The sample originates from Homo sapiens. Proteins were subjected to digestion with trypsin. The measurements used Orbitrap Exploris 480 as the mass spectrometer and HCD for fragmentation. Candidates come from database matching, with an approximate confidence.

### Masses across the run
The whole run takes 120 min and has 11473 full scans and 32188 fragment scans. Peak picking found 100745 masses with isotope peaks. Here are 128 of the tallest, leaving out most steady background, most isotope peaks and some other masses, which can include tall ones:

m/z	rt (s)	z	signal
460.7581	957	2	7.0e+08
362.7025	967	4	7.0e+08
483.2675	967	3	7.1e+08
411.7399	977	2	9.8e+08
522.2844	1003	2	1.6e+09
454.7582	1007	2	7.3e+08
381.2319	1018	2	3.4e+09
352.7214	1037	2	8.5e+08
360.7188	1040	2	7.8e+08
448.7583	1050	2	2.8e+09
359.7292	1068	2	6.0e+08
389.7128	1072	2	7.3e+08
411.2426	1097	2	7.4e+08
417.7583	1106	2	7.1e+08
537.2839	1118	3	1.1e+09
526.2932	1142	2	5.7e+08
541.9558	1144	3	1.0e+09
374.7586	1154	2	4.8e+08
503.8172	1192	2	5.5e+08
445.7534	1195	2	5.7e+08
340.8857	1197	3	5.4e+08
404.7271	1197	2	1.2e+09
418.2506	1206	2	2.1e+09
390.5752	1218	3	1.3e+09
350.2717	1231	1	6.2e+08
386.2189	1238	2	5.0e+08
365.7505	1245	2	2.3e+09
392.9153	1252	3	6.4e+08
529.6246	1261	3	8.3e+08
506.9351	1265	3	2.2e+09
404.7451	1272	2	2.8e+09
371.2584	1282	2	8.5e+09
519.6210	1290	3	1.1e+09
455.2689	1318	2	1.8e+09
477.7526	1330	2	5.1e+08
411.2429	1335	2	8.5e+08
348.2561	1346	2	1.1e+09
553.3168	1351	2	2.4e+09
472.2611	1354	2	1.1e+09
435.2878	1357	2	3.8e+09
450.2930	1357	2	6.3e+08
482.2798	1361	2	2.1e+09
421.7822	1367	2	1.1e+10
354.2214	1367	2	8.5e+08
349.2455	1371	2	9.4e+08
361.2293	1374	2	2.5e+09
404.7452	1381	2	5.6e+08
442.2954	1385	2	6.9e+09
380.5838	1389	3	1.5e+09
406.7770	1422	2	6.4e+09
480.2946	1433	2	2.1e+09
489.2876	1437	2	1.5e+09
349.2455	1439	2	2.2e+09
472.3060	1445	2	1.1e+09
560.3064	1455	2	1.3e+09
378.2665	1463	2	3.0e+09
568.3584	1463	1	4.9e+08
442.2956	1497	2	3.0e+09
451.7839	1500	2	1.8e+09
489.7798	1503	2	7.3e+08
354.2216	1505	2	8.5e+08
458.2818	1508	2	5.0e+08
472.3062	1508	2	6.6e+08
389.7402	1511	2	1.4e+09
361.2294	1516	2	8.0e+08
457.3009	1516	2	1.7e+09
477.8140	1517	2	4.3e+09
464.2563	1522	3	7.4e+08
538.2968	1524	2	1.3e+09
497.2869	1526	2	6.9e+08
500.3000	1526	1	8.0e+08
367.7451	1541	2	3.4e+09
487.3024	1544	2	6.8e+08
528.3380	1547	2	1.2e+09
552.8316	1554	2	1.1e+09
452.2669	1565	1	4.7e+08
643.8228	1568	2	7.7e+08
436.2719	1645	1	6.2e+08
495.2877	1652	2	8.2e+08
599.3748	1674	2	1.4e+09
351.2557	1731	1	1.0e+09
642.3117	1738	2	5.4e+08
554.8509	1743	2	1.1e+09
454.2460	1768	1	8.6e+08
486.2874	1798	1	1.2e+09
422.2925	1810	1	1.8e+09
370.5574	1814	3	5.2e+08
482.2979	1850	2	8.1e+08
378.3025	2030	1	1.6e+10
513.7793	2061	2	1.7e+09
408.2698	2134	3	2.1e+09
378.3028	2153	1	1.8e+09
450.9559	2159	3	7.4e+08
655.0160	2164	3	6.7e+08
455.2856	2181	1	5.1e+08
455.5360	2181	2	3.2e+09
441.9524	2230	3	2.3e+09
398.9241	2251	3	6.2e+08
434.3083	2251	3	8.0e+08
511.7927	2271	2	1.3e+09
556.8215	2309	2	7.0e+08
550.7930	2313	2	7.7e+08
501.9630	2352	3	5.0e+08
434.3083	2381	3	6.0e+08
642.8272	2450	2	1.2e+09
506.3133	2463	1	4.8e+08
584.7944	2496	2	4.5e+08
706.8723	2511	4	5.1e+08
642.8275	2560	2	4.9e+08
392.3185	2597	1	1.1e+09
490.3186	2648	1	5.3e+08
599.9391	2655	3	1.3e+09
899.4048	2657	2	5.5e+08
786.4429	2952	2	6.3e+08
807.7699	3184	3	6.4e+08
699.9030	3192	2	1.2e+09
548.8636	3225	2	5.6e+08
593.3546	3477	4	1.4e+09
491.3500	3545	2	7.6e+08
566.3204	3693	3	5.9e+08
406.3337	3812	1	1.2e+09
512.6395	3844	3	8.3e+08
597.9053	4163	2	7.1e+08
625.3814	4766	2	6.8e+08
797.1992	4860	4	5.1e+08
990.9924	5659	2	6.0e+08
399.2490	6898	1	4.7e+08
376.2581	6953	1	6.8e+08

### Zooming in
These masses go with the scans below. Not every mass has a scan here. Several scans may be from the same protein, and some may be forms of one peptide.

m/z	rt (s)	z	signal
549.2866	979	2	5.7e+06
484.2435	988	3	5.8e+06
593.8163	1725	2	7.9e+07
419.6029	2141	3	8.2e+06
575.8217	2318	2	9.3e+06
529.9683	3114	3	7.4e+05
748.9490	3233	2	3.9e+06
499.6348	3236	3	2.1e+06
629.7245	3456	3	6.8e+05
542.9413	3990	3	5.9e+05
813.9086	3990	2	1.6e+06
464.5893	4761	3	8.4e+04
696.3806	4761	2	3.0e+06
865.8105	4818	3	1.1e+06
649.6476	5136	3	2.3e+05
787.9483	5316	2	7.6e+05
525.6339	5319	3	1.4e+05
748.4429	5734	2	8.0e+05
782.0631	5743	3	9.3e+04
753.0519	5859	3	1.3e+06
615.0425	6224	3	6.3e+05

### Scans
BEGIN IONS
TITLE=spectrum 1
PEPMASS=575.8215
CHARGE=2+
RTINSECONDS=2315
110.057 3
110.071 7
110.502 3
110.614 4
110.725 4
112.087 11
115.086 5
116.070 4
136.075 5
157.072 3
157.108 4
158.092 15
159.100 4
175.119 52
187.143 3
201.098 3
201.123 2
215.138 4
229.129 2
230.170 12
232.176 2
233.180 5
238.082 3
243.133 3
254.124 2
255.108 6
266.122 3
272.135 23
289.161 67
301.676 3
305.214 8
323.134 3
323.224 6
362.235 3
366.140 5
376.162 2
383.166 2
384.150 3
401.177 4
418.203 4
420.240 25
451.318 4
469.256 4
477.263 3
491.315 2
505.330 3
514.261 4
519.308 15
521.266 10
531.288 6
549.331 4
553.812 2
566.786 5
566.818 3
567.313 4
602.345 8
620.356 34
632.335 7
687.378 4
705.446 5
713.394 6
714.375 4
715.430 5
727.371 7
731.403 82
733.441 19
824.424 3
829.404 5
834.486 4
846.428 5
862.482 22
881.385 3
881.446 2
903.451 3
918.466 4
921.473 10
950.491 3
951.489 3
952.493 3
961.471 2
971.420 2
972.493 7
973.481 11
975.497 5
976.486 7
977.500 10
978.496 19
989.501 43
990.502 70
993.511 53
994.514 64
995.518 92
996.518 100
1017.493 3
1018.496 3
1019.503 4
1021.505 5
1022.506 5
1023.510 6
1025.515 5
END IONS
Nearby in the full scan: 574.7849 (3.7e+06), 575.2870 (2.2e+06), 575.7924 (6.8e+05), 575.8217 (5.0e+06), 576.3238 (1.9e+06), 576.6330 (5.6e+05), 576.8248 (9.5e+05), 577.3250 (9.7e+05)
Identified fragments:
- y1+, 175.119
- y2+, 289.161
- y3+, 418.203
- y4+, 531.288
- y5+, 632.335
- y6+, 731.403
- b1+, 420.240
- b2+, 519.308
- b3+, 620.356
- b4+, 733.441
- b5+, 862.482
- y1-H2O+, 157.108
- y1-NH3+, 158.092
- y2-NH3+, 272.135
- y3-NH3+, 401.177
- y4-NH3+, 514.261
- y6-H2O+, 713.394
- y6-NH3+, 714.375
- b3-H2O+, 602.345
- b4-H2O+, 715.430
- a2+, 491.315
- a4+, 705.446
- a5+, 834.486
- prec-H2O++, 566.818
- prec-NH3++, 567.313
- R-NH3 immonium, 112.087
- intact tag, 305.214
Candidates, best first:
1. (tmtpro)-DVTLENR, 0.99
From: Serine--tRNA ligase, cytoplasmic (SARS1, P49591)

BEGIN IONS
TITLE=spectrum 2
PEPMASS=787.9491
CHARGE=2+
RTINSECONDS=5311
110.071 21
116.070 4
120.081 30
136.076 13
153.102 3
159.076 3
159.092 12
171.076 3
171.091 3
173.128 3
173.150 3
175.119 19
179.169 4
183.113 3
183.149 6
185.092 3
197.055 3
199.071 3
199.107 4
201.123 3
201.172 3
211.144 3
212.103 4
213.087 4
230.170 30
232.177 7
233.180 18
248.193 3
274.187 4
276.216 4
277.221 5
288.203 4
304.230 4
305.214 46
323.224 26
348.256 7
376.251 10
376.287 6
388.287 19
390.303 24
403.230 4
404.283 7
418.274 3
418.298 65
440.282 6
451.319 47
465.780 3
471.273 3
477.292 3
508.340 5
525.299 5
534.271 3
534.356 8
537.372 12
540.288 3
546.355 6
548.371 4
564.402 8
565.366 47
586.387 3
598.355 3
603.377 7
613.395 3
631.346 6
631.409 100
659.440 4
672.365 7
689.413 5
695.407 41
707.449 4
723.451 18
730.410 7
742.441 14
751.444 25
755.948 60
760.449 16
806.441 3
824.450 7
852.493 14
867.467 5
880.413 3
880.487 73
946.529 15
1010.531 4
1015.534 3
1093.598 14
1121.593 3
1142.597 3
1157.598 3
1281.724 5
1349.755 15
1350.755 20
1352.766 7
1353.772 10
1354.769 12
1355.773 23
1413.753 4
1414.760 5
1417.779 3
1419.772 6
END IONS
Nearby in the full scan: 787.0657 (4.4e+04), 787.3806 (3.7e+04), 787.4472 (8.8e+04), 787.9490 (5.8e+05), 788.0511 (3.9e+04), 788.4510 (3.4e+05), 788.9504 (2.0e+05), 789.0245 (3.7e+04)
Identified fragments:
- y1+, 451.319
- y2+, 598.355
- y3+, 695.407
- y4+, 824.450
- y5+, 1010.531
- y6+, 1157.598
- b1+, 418.298
- b2+, 565.366
- b3+, 751.444
- b4+, 880.487
- y2-CH4SO+, 534.356
- y3-CH4SO+, 631.409
- y4-CH4SO+, 760.449
- y4-H2O+, 806.441
- y5-CH4SO+, 946.529
- y6-CH4SO+, 1093.598
- a1+, 390.303
- a2+, 537.372
- a3+, 723.451
- a4+, 852.493
- prec-CH4SO++, 755.948
- F immonium, 120.081
- W immonium, 159.092
- intact tag, 305.214
Candidates, best first:
1. (tmtpro)-LFWEPM(ox)K(tmtpro), 0.99
From: Glutathione peroxidase 3 (GPX3, P22352) (or a close relative)

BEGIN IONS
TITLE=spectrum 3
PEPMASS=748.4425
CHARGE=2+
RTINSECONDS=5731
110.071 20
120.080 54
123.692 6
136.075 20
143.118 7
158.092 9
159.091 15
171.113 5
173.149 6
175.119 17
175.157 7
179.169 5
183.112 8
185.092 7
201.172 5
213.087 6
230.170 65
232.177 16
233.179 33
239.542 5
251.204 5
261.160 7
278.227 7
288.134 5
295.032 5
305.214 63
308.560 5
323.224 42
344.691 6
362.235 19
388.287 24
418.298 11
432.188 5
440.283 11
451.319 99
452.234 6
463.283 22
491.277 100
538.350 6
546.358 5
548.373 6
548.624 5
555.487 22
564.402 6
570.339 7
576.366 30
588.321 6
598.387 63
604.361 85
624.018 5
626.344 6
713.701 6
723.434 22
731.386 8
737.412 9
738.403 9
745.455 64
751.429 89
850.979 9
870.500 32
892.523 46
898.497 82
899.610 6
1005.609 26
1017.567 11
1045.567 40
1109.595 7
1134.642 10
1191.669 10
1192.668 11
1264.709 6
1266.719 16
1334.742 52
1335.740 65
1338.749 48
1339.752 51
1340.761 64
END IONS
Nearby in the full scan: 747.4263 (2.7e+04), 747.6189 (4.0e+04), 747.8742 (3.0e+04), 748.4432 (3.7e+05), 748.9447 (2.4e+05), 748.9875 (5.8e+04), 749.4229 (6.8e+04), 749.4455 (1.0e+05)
Identified fragments:
- y1+, 451.319
- y2+, 598.387
- y3+, 745.455
- y4+, 892.523
- y5+, 1005.609
- y6+, 1134.642
- b1+, 362.235
- b2+, 491.277
- b3+, 604.361
- b4+, 751.429
- b5+, 898.497
- b6+, 1045.567
- a2+, 463.283
- a3+, 576.366
- a4+, 723.434
- a5+, 870.500
- a6+, 1017.567
- int IF, 261.160
- F immonium, 120.080
- intact tag, 305.214
Candidates, best first:
1. (tmtpro)-GEIFFFK(tmtpro), 0.50
2. (tmtpro)-GELFFFK(tmtpro), 0.50
These differ only by I and L, which have the same mass.
From: 72 kDa type IV collagenase (MMP2, P08253) (or a close relative)

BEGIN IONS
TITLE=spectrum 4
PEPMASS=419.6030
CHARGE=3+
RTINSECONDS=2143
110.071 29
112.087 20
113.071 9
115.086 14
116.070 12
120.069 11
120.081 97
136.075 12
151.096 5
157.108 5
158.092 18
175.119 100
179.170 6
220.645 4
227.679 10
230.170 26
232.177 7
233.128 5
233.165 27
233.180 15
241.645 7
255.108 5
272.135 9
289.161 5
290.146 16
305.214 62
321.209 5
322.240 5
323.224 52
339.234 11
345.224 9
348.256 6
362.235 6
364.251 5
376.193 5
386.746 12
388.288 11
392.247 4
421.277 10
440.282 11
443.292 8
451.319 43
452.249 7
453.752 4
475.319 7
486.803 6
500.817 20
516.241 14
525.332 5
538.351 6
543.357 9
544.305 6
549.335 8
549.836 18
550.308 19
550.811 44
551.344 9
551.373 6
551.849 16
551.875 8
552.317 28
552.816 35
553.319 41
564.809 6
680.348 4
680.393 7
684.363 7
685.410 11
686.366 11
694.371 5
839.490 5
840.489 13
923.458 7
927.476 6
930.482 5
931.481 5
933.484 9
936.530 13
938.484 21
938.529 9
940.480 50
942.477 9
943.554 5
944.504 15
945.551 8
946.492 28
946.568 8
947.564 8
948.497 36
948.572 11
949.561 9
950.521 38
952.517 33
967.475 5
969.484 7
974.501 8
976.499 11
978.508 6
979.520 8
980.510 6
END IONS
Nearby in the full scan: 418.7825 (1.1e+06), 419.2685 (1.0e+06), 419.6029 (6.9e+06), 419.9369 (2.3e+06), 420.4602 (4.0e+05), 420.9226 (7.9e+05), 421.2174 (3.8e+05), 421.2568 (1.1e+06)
Identified fragments: -
Candidates, best first: not identified

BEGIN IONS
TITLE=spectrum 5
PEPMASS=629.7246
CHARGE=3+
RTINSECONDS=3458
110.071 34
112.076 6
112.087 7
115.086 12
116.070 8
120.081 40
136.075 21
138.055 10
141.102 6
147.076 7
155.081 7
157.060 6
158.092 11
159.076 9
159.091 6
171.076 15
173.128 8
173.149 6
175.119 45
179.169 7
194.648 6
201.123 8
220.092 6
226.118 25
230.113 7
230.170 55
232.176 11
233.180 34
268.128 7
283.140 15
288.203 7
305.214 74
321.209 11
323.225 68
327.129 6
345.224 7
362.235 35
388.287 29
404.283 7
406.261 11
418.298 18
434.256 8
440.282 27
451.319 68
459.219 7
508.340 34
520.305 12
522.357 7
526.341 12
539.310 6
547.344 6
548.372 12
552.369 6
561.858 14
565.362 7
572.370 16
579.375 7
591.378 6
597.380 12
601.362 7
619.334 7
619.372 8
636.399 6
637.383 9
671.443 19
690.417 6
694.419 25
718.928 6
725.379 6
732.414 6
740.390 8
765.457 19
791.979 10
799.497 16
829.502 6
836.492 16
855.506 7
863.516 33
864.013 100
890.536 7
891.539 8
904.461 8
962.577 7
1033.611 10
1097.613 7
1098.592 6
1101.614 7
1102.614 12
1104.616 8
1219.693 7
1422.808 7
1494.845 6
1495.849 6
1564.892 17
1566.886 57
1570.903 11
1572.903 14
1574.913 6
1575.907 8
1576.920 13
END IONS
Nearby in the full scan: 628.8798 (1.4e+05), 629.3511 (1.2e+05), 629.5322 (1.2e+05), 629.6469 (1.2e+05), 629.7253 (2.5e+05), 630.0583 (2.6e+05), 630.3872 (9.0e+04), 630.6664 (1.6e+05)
Identified fragments:
- y1+, 451.319
- y2+, 508.340
- y3+, 694.419
- y4+, 765.457
- y5+, 836.492
- b1+, 406.261
- b2+, 520.305
- b3+, 619.372
- b4++, 526.341
- b5++, 561.858
- b6++, 597.380
- b7++, 690.417
- b8++, 718.928
- b3-H2O+, 601.362
- a3+, 591.378
- W immonium, 159.091
- intact tag, 305.214
Candidates, best first:
1. (tmtpro)-TNVK(tmtpro)AAWGK(tmtpro), 0.99
From: Hemoglobin subunit alpha (HBA1, P69905) (or a close relative)

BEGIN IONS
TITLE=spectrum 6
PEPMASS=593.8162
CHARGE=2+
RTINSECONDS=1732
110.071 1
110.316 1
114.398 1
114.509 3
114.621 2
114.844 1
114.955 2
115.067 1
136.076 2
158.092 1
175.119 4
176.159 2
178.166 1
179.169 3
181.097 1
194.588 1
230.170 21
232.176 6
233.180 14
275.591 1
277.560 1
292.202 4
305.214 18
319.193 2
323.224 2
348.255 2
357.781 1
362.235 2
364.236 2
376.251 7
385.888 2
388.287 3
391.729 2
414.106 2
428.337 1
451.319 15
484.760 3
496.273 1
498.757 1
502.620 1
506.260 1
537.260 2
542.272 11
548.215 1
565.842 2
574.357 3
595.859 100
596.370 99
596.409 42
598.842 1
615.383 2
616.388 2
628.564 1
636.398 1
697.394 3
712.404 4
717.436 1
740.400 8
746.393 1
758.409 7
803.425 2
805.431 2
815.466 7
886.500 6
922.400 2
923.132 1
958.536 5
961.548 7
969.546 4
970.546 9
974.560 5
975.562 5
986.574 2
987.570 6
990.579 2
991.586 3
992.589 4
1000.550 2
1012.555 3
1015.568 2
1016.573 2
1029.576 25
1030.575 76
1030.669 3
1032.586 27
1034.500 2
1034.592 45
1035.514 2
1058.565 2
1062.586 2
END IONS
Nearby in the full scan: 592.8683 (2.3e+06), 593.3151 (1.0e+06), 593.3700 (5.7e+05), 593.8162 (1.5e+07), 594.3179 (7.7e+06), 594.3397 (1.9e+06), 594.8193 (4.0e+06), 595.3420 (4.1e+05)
Identified fragments: -
Candidates, best first: unknown

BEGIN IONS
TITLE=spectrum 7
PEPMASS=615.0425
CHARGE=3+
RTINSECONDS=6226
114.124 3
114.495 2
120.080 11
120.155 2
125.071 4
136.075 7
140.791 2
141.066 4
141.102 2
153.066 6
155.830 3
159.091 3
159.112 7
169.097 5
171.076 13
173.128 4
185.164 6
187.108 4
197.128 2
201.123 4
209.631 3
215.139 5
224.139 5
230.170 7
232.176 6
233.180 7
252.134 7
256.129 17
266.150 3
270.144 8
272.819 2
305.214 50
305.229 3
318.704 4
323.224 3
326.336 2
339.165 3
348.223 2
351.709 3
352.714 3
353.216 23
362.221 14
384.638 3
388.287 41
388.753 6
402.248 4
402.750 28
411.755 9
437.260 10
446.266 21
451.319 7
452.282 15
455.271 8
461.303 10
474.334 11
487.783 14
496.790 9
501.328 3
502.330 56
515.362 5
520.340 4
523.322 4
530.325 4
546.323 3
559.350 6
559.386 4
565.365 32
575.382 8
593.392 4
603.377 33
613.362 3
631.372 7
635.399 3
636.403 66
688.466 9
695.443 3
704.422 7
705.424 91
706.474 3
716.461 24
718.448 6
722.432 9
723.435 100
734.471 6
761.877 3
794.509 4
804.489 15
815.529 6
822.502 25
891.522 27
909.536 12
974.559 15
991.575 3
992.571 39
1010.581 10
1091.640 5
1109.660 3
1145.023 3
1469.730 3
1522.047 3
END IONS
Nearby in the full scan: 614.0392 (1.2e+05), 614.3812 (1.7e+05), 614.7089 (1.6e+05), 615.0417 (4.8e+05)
Identified fragments: -
Candidates, best first: no peptide assigned

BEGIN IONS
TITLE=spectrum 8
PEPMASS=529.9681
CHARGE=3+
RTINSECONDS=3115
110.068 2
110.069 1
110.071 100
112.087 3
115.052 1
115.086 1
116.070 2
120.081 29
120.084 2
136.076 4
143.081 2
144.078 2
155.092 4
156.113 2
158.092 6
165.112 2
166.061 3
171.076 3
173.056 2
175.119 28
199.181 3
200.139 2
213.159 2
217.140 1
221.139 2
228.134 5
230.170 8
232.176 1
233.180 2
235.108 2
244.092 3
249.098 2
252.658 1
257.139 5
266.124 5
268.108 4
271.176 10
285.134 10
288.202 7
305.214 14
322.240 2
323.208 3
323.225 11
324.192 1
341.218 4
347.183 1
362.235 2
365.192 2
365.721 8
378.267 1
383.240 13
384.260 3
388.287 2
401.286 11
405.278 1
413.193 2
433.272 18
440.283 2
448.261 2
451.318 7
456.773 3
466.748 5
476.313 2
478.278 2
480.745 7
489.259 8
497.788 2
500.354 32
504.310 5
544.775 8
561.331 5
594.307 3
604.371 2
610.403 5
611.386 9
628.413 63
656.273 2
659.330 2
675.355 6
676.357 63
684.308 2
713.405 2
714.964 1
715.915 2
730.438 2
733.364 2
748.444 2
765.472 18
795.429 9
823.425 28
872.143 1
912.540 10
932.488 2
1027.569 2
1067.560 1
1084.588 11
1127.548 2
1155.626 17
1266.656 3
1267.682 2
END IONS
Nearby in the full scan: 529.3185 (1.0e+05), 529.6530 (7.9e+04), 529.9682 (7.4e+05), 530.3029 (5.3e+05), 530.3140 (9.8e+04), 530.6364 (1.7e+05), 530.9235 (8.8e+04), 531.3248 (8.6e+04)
Identified fragments:
- y1+, 175.119
- y2+, 288.202
- y3+, 401.286
- y4+, 500.354
- y5+, 628.413
- y6+, 765.472
- y6++, 383.240
- y7+, 912.540
- y7++, 456.773
- y8+, 1027.569
- y9+, 1084.588
- y10+, 1155.626
- b1+, 433.272
- b2+, 504.310
- b3+, 561.331
- b4+, 676.357
- b5+, 823.425
- b6++, 480.745
- b7++, 544.775
- b8++, 594.307
- y1-NH3+, 158.092
- y2-NH3+, 271.176
- y3-NH3+, 384.260
- y5-NH3+, 611.386
- y6-NH3+, 748.444
- y7-NH3++, 448.261
- y9-NH3+, 1067.560
- b4-NH3+, 659.330
- a1+, 405.278
- a2+, 476.313
- a5+, 795.429
- int GD, 173.056
- int QV-CO, 200.139
- int VI, 213.159
- int QV, 228.134
- int AGD, 244.092
- int FH-CO, 257.139
- int HQ, 266.124
- int FH, 285.134
- int QVI, 341.218
- int HQV, 365.192
- int FHQ, 413.193
- int HQVI, 478.278
- H immonium, 110.071
- R-NH3 immonium, 112.087
- F immonium, 120.081
- intact tag, 305.214
Candidates, best first:
1. (tmtpro)-QAGDFHQVIIR, 0.99
From: Probable serine carboxypeptidase CPVL (CPVL, Q9H3G5)

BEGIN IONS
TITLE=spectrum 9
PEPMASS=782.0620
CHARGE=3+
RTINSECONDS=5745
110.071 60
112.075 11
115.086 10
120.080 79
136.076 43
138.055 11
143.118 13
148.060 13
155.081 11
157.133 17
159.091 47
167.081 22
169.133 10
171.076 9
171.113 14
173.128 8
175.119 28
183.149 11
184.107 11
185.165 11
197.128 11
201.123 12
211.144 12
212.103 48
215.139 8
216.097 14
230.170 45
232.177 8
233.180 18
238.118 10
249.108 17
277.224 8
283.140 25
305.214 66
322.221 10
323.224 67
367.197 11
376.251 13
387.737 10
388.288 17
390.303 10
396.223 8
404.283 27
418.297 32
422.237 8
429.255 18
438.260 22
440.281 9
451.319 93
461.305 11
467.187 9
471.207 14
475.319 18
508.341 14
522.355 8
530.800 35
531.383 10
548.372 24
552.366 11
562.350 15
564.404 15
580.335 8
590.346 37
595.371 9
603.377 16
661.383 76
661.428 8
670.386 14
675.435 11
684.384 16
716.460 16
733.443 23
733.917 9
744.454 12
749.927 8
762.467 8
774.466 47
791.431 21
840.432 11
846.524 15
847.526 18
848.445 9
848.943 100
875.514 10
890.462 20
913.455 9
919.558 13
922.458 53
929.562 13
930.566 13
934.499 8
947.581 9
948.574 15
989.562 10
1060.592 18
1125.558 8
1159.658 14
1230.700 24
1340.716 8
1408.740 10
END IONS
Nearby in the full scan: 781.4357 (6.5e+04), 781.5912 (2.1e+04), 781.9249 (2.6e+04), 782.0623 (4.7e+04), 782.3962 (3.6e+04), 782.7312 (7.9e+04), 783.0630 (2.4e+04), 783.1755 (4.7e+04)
Identified fragments:
- b1+, 404.283
- b2+, 475.319
- b3+, 590.346
- b4+, 661.383
- b5+, 774.466
- b6+, 875.514
- b7+, 989.562
- b8+, 1060.592
- b9+, 1159.658
- b10+, 1230.700
- b11++, 684.384
- b12++, 733.917
- b13++, 791.431
- b14++, 848.943
- b15++, 922.458
- y2-H2O+, 201.123
- b14-NH3++, 840.432
- b15-H2O++, 913.455
- a3+, 562.350
- int PNA, 283.140
- int PNAL, 396.223
- int HVDD, 467.187
- H immonium, 110.071
- intact tag, 305.214
Candidates, best first:
1. (tmtpro)-VADALTNAVAHVDDM(ox)PNALS, 0.98
From: Hemoglobin subunit alpha (HBA1, P69905) (or a close relative)

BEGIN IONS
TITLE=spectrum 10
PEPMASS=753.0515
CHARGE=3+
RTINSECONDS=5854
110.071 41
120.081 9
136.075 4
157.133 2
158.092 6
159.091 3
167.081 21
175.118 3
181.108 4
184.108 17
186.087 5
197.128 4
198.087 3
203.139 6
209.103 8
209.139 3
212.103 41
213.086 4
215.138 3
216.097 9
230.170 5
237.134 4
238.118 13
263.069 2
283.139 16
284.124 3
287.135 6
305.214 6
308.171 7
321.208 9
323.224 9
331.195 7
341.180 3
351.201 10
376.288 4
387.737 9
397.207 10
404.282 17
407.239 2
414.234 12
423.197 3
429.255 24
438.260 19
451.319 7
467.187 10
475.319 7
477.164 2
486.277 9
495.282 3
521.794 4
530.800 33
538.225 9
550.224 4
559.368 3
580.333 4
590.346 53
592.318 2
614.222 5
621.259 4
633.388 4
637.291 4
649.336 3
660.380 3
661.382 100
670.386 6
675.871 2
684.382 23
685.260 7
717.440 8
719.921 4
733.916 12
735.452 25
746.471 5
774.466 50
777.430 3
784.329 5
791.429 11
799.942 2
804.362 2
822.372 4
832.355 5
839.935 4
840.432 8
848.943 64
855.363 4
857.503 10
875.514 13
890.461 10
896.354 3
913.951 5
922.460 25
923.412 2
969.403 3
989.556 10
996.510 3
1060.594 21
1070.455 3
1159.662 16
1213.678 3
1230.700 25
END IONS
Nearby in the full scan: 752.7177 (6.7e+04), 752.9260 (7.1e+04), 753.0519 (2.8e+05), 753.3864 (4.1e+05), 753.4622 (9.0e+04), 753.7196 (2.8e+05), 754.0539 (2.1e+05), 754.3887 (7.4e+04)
Compared with scan 9, the neutral mass is about 87.03 Da lighter. Shared peaks include scan 9's b8+, b9+, b10+, b11++, b12++, b13++, b14++ and b15++.
Identified fragments:
- y2+, 203.139
- y4+, 414.234
- b1+, 404.282
- b2+, 475.319
- b3+, 590.346
- b4+, 661.382
- b5+, 774.466
- b6+, 875.514
- b7+, 989.556
- b8+, 1060.594
- b9+, 1159.662
- b10+, 1230.700
- b11++, 684.382
- b12++, 733.916
- b13++, 791.429
- b14++, 848.943
- b15++, 922.460
- y4-NH3+, 397.207
- b6-H2O+, 857.503
- b10-NH3+, 1213.678
- b11-NH3++, 675.871
- b14-H2O++, 839.935
- b14-NH3++, 840.432
- b15-NH3++, 913.951
- a1+, 376.288
- a4+, 633.388
- a5+, 746.471
- int NA-CO, 158.092
- int AH-CO, 181.108
- int PN-CO, 184.108
- int NA, 186.087
- int LT-H2O, 197.128
- int TN-H2O, 198.087
- int AH, 209.103
- int HV-CO, 209.139
- int PN, 212.103
- int LT, 215.138
- int TN, 216.097
- int HV, 237.134
- int DM(ox), 263.069
- int PNA, 283.139
- int TNA, 287.135
- int VAH, 308.171
- int VAHV, 407.239
- int AHVD, 423.197
- int HVDD, 467.187
- int VDDM(ox), 477.164
- H immonium, 110.071
- intact tag, 305.214
Candidates, best first:
1. (tmtpro)-VADALTNAVAHVDDM(ox)PNAL, 0.99
From: Hemoglobin subunit alpha (HBA1, P69905) (or a close relative)

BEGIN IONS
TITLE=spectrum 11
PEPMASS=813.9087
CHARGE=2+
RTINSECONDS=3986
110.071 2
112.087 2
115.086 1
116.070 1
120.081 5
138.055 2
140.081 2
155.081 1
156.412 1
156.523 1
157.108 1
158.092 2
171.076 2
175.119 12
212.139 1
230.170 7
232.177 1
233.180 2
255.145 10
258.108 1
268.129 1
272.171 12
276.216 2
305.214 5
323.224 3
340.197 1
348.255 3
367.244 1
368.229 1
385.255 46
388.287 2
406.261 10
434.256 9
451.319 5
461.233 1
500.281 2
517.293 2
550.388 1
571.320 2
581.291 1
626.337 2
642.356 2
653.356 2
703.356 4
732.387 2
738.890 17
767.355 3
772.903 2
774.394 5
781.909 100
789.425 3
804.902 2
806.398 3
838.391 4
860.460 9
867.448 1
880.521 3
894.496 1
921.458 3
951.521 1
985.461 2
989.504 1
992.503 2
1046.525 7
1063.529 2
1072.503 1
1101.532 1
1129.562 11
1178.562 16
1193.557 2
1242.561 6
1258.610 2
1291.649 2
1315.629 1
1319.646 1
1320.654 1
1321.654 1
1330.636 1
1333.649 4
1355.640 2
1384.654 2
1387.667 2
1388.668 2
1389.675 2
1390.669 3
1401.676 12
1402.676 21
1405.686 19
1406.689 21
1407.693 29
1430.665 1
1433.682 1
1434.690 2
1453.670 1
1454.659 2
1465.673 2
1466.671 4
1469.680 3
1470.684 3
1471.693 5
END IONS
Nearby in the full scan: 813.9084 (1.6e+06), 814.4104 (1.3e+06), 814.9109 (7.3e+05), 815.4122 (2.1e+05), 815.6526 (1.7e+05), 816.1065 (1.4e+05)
Identified fragments:
- y1+, 175.119
- y2+, 272.171
- y3+, 385.255
- y4+, 500.281
- y5+, 571.320
- y6+, 642.356
- y7+, 789.425
- y8+, 860.460
- y9+, 989.504
- y10+, 1046.525
- y11+, 1193.557
- b1+, 434.256
- b2+, 581.291
- b4+, 767.355
- b5+, 838.391
- b6+, 985.461
- b9+, 1242.561
- b10+, 1355.640
- y1-H2O+, 157.108
- y1-NH3+, 158.092
- y2-NH3+, 255.145
- y3-H2O+, 367.244
- y3-NH3+, 368.229
- y11-CH4SO+, 1129.562
- b2-CH4SO+, 517.293
- b4-CH4SO+, 703.356
- b5-CH4SO+, 774.394
- b6-CH4SO+, 921.458
- b7-CH4SO+, 992.503
- b8-CH4SO+, 1063.529
- b9-CH4SO+, 1178.562
- b10-CH4SO+, 1291.649
- b11-H2O+, 1434.690
- a1+, 406.261
- prec-CH4SO++, 781.909
- prec-H2O++, 804.902
- int GEA, 258.108
- R-NH3 immonium, 112.087
- F immonium, 120.081
- intact tag, 305.214
Candidates, best first:
1. (tmtpro)-EM(ox)GEAFAADIPR, 0.99
From: AP-2 complex subunit alpha-1 (AP2A1, O95782)

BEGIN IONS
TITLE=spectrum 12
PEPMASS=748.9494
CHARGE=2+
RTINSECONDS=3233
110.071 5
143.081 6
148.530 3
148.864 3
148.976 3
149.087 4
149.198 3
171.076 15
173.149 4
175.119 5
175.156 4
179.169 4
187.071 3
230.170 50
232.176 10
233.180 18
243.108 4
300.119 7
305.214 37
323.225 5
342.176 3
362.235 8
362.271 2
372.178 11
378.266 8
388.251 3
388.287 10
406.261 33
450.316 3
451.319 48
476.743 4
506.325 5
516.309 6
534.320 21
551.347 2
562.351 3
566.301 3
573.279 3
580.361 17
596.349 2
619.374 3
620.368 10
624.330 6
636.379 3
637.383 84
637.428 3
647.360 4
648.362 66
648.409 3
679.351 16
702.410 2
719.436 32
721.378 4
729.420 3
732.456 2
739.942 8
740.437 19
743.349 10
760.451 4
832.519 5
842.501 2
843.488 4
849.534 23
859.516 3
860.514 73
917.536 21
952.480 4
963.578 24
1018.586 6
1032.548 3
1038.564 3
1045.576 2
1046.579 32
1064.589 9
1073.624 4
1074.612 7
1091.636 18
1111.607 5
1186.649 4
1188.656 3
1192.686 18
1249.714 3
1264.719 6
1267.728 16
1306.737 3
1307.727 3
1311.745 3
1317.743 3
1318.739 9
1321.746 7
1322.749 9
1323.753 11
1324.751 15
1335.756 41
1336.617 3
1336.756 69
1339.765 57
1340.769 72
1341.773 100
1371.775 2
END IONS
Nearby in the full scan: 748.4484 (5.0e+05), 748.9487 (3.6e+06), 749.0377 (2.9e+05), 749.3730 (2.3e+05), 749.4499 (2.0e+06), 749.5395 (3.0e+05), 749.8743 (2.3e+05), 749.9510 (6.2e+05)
Identified fragments:
- y1+, 451.319
- y2+, 580.361
- y3+, 637.383
- y5+, 849.534
- y6+, 963.578
- y7+, 1091.636
- b1+, 406.261
- b2+, 534.320
- b3+, 648.362
- b5+, 860.514
- b6+, 917.536
- b7+, 1046.579
- y2-H2O+, 562.351
- y3-H2O+, 619.374
- y4-H2O+, 732.456
- y7-H2O+, 1073.624
- y7-NH3+, 1074.612
- b2-H2O+, 516.309
- b4-H2O+, 729.420
- b5-H2O+, 842.501
- b5-NH3+, 843.488
- a1+, 378.266
- a2+, 506.325
- a3+, 620.368
- a5+, 832.519
- a7+, 1018.586
- prec-H2O++, 739.942
- prec-NH3++, 740.437
- int QNV, 342.176
- intact tag, 305.214
Candidates, best first:
1. (tmtpro)-TQNVLGEK(tmtpro), 0.99
From: Small ribosomal subunit protein uS3 (RPS3, P23396)

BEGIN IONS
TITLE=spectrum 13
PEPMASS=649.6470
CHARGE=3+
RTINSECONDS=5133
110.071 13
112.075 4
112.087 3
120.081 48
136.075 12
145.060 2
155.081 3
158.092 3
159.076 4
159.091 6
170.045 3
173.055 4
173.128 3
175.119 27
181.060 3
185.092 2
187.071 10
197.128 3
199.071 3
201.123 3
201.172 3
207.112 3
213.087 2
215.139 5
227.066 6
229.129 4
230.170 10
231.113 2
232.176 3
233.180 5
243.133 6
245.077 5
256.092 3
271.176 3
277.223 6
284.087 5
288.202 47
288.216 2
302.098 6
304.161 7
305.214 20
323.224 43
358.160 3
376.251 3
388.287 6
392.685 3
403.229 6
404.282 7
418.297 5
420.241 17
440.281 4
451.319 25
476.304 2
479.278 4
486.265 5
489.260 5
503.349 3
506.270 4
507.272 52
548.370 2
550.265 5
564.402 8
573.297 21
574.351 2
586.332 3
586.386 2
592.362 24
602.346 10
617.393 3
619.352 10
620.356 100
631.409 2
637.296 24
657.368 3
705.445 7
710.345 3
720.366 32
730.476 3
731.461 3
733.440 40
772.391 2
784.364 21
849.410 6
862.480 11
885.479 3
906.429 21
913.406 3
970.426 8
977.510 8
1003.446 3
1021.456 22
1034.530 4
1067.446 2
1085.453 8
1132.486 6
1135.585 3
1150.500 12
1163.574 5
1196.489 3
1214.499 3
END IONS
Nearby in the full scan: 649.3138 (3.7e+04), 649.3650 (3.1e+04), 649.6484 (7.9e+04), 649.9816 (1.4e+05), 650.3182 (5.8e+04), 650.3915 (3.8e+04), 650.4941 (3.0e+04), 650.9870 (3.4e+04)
Identified fragments:
- y1+, 175.119
- y2+, 288.202
- y3+, 403.229
- y4+, 550.265
- y5+, 637.296
- y6+, 784.364
- y6++, 392.685
- y7+, 913.406
- y8+, 970.426
- y9+, 1085.453
- y10+, 1214.499
- b1+, 420.241
- b2+, 507.272
- b3+, 620.356
- b4+, 733.440
- b5+, 862.480
- b6+, 977.510
- b7+, 1034.530
- b8+, 1163.574
- y1-NH3+, 158.092
- y2-NH3+, 271.176
- y4-CH4SO+, 486.265
- y5-CH4SO+, 573.297
- y6-CH4SO+, 720.366
- y7-CH4SO+, 849.410
- y8-CH4SO+, 906.429
- y9-CH4SO+, 1021.456
- y9-H2O+, 1067.446
- y10-CH4SO+, 1150.500
- y10-H2O+, 1196.489
- b2-H2O+, 489.260
- b3-H2O+, 602.346
- a2+, 479.278
- a3+, 592.362
- a4+, 705.445
- a8+, 1135.585
- int DG-CO, 145.060
- int GE-CO, 159.076
- int DG, 173.055
- int SL-CO, 173.128
- int GE, 187.071
- int SL, 201.123
- int LQ(deam)-CO, 215.139
- int LQ(deam), 243.133
- int Q(deam)D, 245.077
- int Q(deam)DG, 302.098
- int LQ(deam)D, 358.160
- R-NH3 immonium, 112.087
- F immonium, 120.081
- intact tag, 305.214
Candidates, best first:
1. (tmtpro)-DSLLQ(deam)DGEFSM(ox)DLR, 0.99
From: Profilin-1 (PFN1, P07737)

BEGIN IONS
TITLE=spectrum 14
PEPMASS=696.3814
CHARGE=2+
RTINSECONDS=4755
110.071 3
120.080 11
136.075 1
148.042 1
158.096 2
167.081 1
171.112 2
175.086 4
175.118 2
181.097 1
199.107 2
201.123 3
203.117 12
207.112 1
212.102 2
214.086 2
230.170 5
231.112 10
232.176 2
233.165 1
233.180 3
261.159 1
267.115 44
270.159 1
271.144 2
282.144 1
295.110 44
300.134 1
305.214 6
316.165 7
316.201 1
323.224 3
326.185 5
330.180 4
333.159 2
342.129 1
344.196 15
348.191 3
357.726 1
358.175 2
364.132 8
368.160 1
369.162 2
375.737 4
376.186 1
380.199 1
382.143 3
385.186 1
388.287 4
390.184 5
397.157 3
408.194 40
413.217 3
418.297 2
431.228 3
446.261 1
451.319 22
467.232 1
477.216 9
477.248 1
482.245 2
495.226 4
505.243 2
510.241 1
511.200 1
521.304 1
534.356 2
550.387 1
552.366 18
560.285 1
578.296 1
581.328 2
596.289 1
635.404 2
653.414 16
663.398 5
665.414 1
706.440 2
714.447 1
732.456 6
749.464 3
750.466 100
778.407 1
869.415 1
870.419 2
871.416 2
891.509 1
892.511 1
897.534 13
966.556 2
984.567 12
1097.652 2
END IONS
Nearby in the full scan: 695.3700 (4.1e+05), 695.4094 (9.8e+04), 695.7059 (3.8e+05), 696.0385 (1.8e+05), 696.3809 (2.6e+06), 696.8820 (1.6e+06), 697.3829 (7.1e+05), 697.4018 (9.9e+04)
Identified fragments:
- y1+, 451.319
- y2+, 552.366
- y3+, 653.414
- y4+, 750.466
- y4++, 375.737
- y5+, 897.534
- y6+, 984.567
- y7+, 1097.652
- b2+, 295.110
- b3+, 408.194
- b4+, 495.226
- y2-H2O+, 534.356
- y3-H2O+, 635.404
- y4-H2O+, 732.456
- y6-H2O+, 966.556
- b2-CH4SO+, 231.112
- b3-CH4SO+, 344.196
- b3-H2O+, 390.184
- b4-CH4SO+, 431.228
- b4-H2O+, 477.216
- b5-CH4SO+, 578.296
- a2+, 267.115
- a3+, 380.199
- a4+, 467.232
- int PT-CO, 171.112
- int PT-H2O, 181.097
- int PT, 199.107
- int LS, 201.123
- int FL-CO, 233.165
- int FL, 261.159
- int FLS-H2O, 330.180
- int FLS, 348.191
- F immonium, 120.080
- intact tag, 305.214
Candidates, best first:
1. M(ox)FLSFPTTK(tmtpro), 0.99
From: Hemoglobin subunit alpha (HBA1, P69905) (or a close relative)

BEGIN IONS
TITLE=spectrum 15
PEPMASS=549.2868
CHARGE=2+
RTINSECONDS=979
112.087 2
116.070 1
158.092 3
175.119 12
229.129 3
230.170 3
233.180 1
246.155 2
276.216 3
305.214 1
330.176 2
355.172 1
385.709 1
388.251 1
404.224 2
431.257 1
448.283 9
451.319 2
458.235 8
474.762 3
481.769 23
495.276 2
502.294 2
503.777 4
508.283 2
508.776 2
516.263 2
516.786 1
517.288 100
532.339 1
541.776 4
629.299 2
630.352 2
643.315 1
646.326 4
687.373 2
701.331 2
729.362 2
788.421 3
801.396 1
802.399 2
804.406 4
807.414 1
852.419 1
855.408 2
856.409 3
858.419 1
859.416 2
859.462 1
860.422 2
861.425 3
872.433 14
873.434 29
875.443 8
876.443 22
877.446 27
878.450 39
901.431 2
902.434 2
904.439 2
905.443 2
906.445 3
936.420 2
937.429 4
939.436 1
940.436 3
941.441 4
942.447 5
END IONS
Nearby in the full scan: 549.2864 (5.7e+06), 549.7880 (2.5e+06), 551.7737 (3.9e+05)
Identified fragments:
- y1+, 175.119
- y2+, 246.155
- y4+, 404.224
- y6+, 646.326
- b5+, 852.419
- y1-NH3+, 158.092
- y2-NH3+, 229.129
- y3-NH3+, 330.176
- y6-NH3+, 629.299
- b2-CH4SO+, 502.294
- b3-CH4SO+, 630.352
- b4-CH4SO+, 687.373
- b5-CH4SO+, 788.421
- b6-CH4SO+, 859.462
- b6-H2O+, 905.443
- prec-CH4SO++, 517.288
- R-NH3 immonium, 112.087
- intact tag, 305.214
Candidates, best first:
1. (tmtpro)-M(ox)NQGTAR, 0.90
From: Matrin-3 (MATR3, P43243)

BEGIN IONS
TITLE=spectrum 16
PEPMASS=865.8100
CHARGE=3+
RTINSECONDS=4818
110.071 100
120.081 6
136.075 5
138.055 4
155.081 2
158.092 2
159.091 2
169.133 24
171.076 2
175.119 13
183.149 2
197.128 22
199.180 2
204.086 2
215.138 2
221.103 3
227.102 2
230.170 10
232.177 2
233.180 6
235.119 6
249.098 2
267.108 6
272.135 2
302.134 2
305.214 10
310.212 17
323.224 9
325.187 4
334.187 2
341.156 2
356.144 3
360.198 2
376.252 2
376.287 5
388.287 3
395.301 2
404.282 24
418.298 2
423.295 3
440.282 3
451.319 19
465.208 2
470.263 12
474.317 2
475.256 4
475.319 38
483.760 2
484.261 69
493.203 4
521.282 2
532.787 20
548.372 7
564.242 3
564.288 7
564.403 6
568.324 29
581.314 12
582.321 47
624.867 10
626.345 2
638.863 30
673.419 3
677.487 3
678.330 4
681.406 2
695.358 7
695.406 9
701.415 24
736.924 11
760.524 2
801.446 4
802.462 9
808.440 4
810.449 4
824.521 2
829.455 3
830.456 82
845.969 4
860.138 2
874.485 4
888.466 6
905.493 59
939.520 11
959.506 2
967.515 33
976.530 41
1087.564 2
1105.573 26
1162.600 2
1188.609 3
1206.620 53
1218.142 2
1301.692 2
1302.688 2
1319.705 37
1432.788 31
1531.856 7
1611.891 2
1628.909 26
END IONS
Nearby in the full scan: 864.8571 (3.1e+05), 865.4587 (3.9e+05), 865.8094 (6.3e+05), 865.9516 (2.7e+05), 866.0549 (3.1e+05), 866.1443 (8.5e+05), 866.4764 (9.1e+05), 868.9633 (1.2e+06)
Identified fragments: -
Candidates, best first: none found

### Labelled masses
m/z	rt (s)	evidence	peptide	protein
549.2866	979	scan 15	(tmtpro)-M(ox)NQGTAR	MATR3
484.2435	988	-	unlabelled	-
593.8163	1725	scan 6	unlabelled	-
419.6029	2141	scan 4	unlabelled	-
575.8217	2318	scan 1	(tmtpro)-DVTLENR	SARS1
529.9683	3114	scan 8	(tmtpro)-QAGDFHQVIIR	CPVL
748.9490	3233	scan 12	(tmtpro)-TQNVLGEK(tmtpro)	RPS3
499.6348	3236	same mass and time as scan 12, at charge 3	(tmtpro)-TQNVLGEK(tmtpro)	RPS3
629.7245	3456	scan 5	(tmtpro)-TNVK(tmtpro)AAWGK(tmtpro)	HBA1 (or a close relative)
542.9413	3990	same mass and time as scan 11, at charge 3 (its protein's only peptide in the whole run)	(tmtpro)-EM(ox)GEAFAADIPR	AP2A1 (rests on one peptide)
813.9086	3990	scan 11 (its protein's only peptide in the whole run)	(tmtpro)-EM(ox)GEAFAADIPR	AP2A1 (rests on one peptide)
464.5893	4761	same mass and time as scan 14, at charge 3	M(ox)FLSFPTTK(tmtpro)	HBA1 (or a close relative)
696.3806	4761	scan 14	M(ox)FLSFPTTK(tmtpro)	HBA1 (or a close relative)
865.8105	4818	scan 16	unlabelled	-
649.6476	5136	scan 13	(tmtpro)-DSLLQ(deam)DGEFSM(ox)DLR	PFN1
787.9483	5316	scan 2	(tmtpro)-LFWEPM(ox)K(tmtpro)	GPX3 (or a close relative)
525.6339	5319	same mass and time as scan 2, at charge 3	(tmtpro)-LFWEPM(ox)K(tmtpro)	GPX3 (or a close relative)
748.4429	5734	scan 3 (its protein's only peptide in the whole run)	(tmtpro)-GEIFFFK(tmtpro) (I or L uncertain)	MMP2 (or a close relative) (rests on one peptide)
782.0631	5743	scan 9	(tmtpro)-VADALTNAVAHVDDM(ox)PNALS	HBA1 (or a close relative)
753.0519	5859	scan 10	(tmtpro)-VADALTNAVAHVDDM(ox)PNAL	HBA1 (or a close relative)
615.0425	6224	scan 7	unlabelled	-

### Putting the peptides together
- Scans 5, 9, 10 and 14: 4 peptides of Hemoglobin subunit alpha (HBA1, P69905). These scans cover residues 9-17, 33-41 and 63-82 of its 142 residues.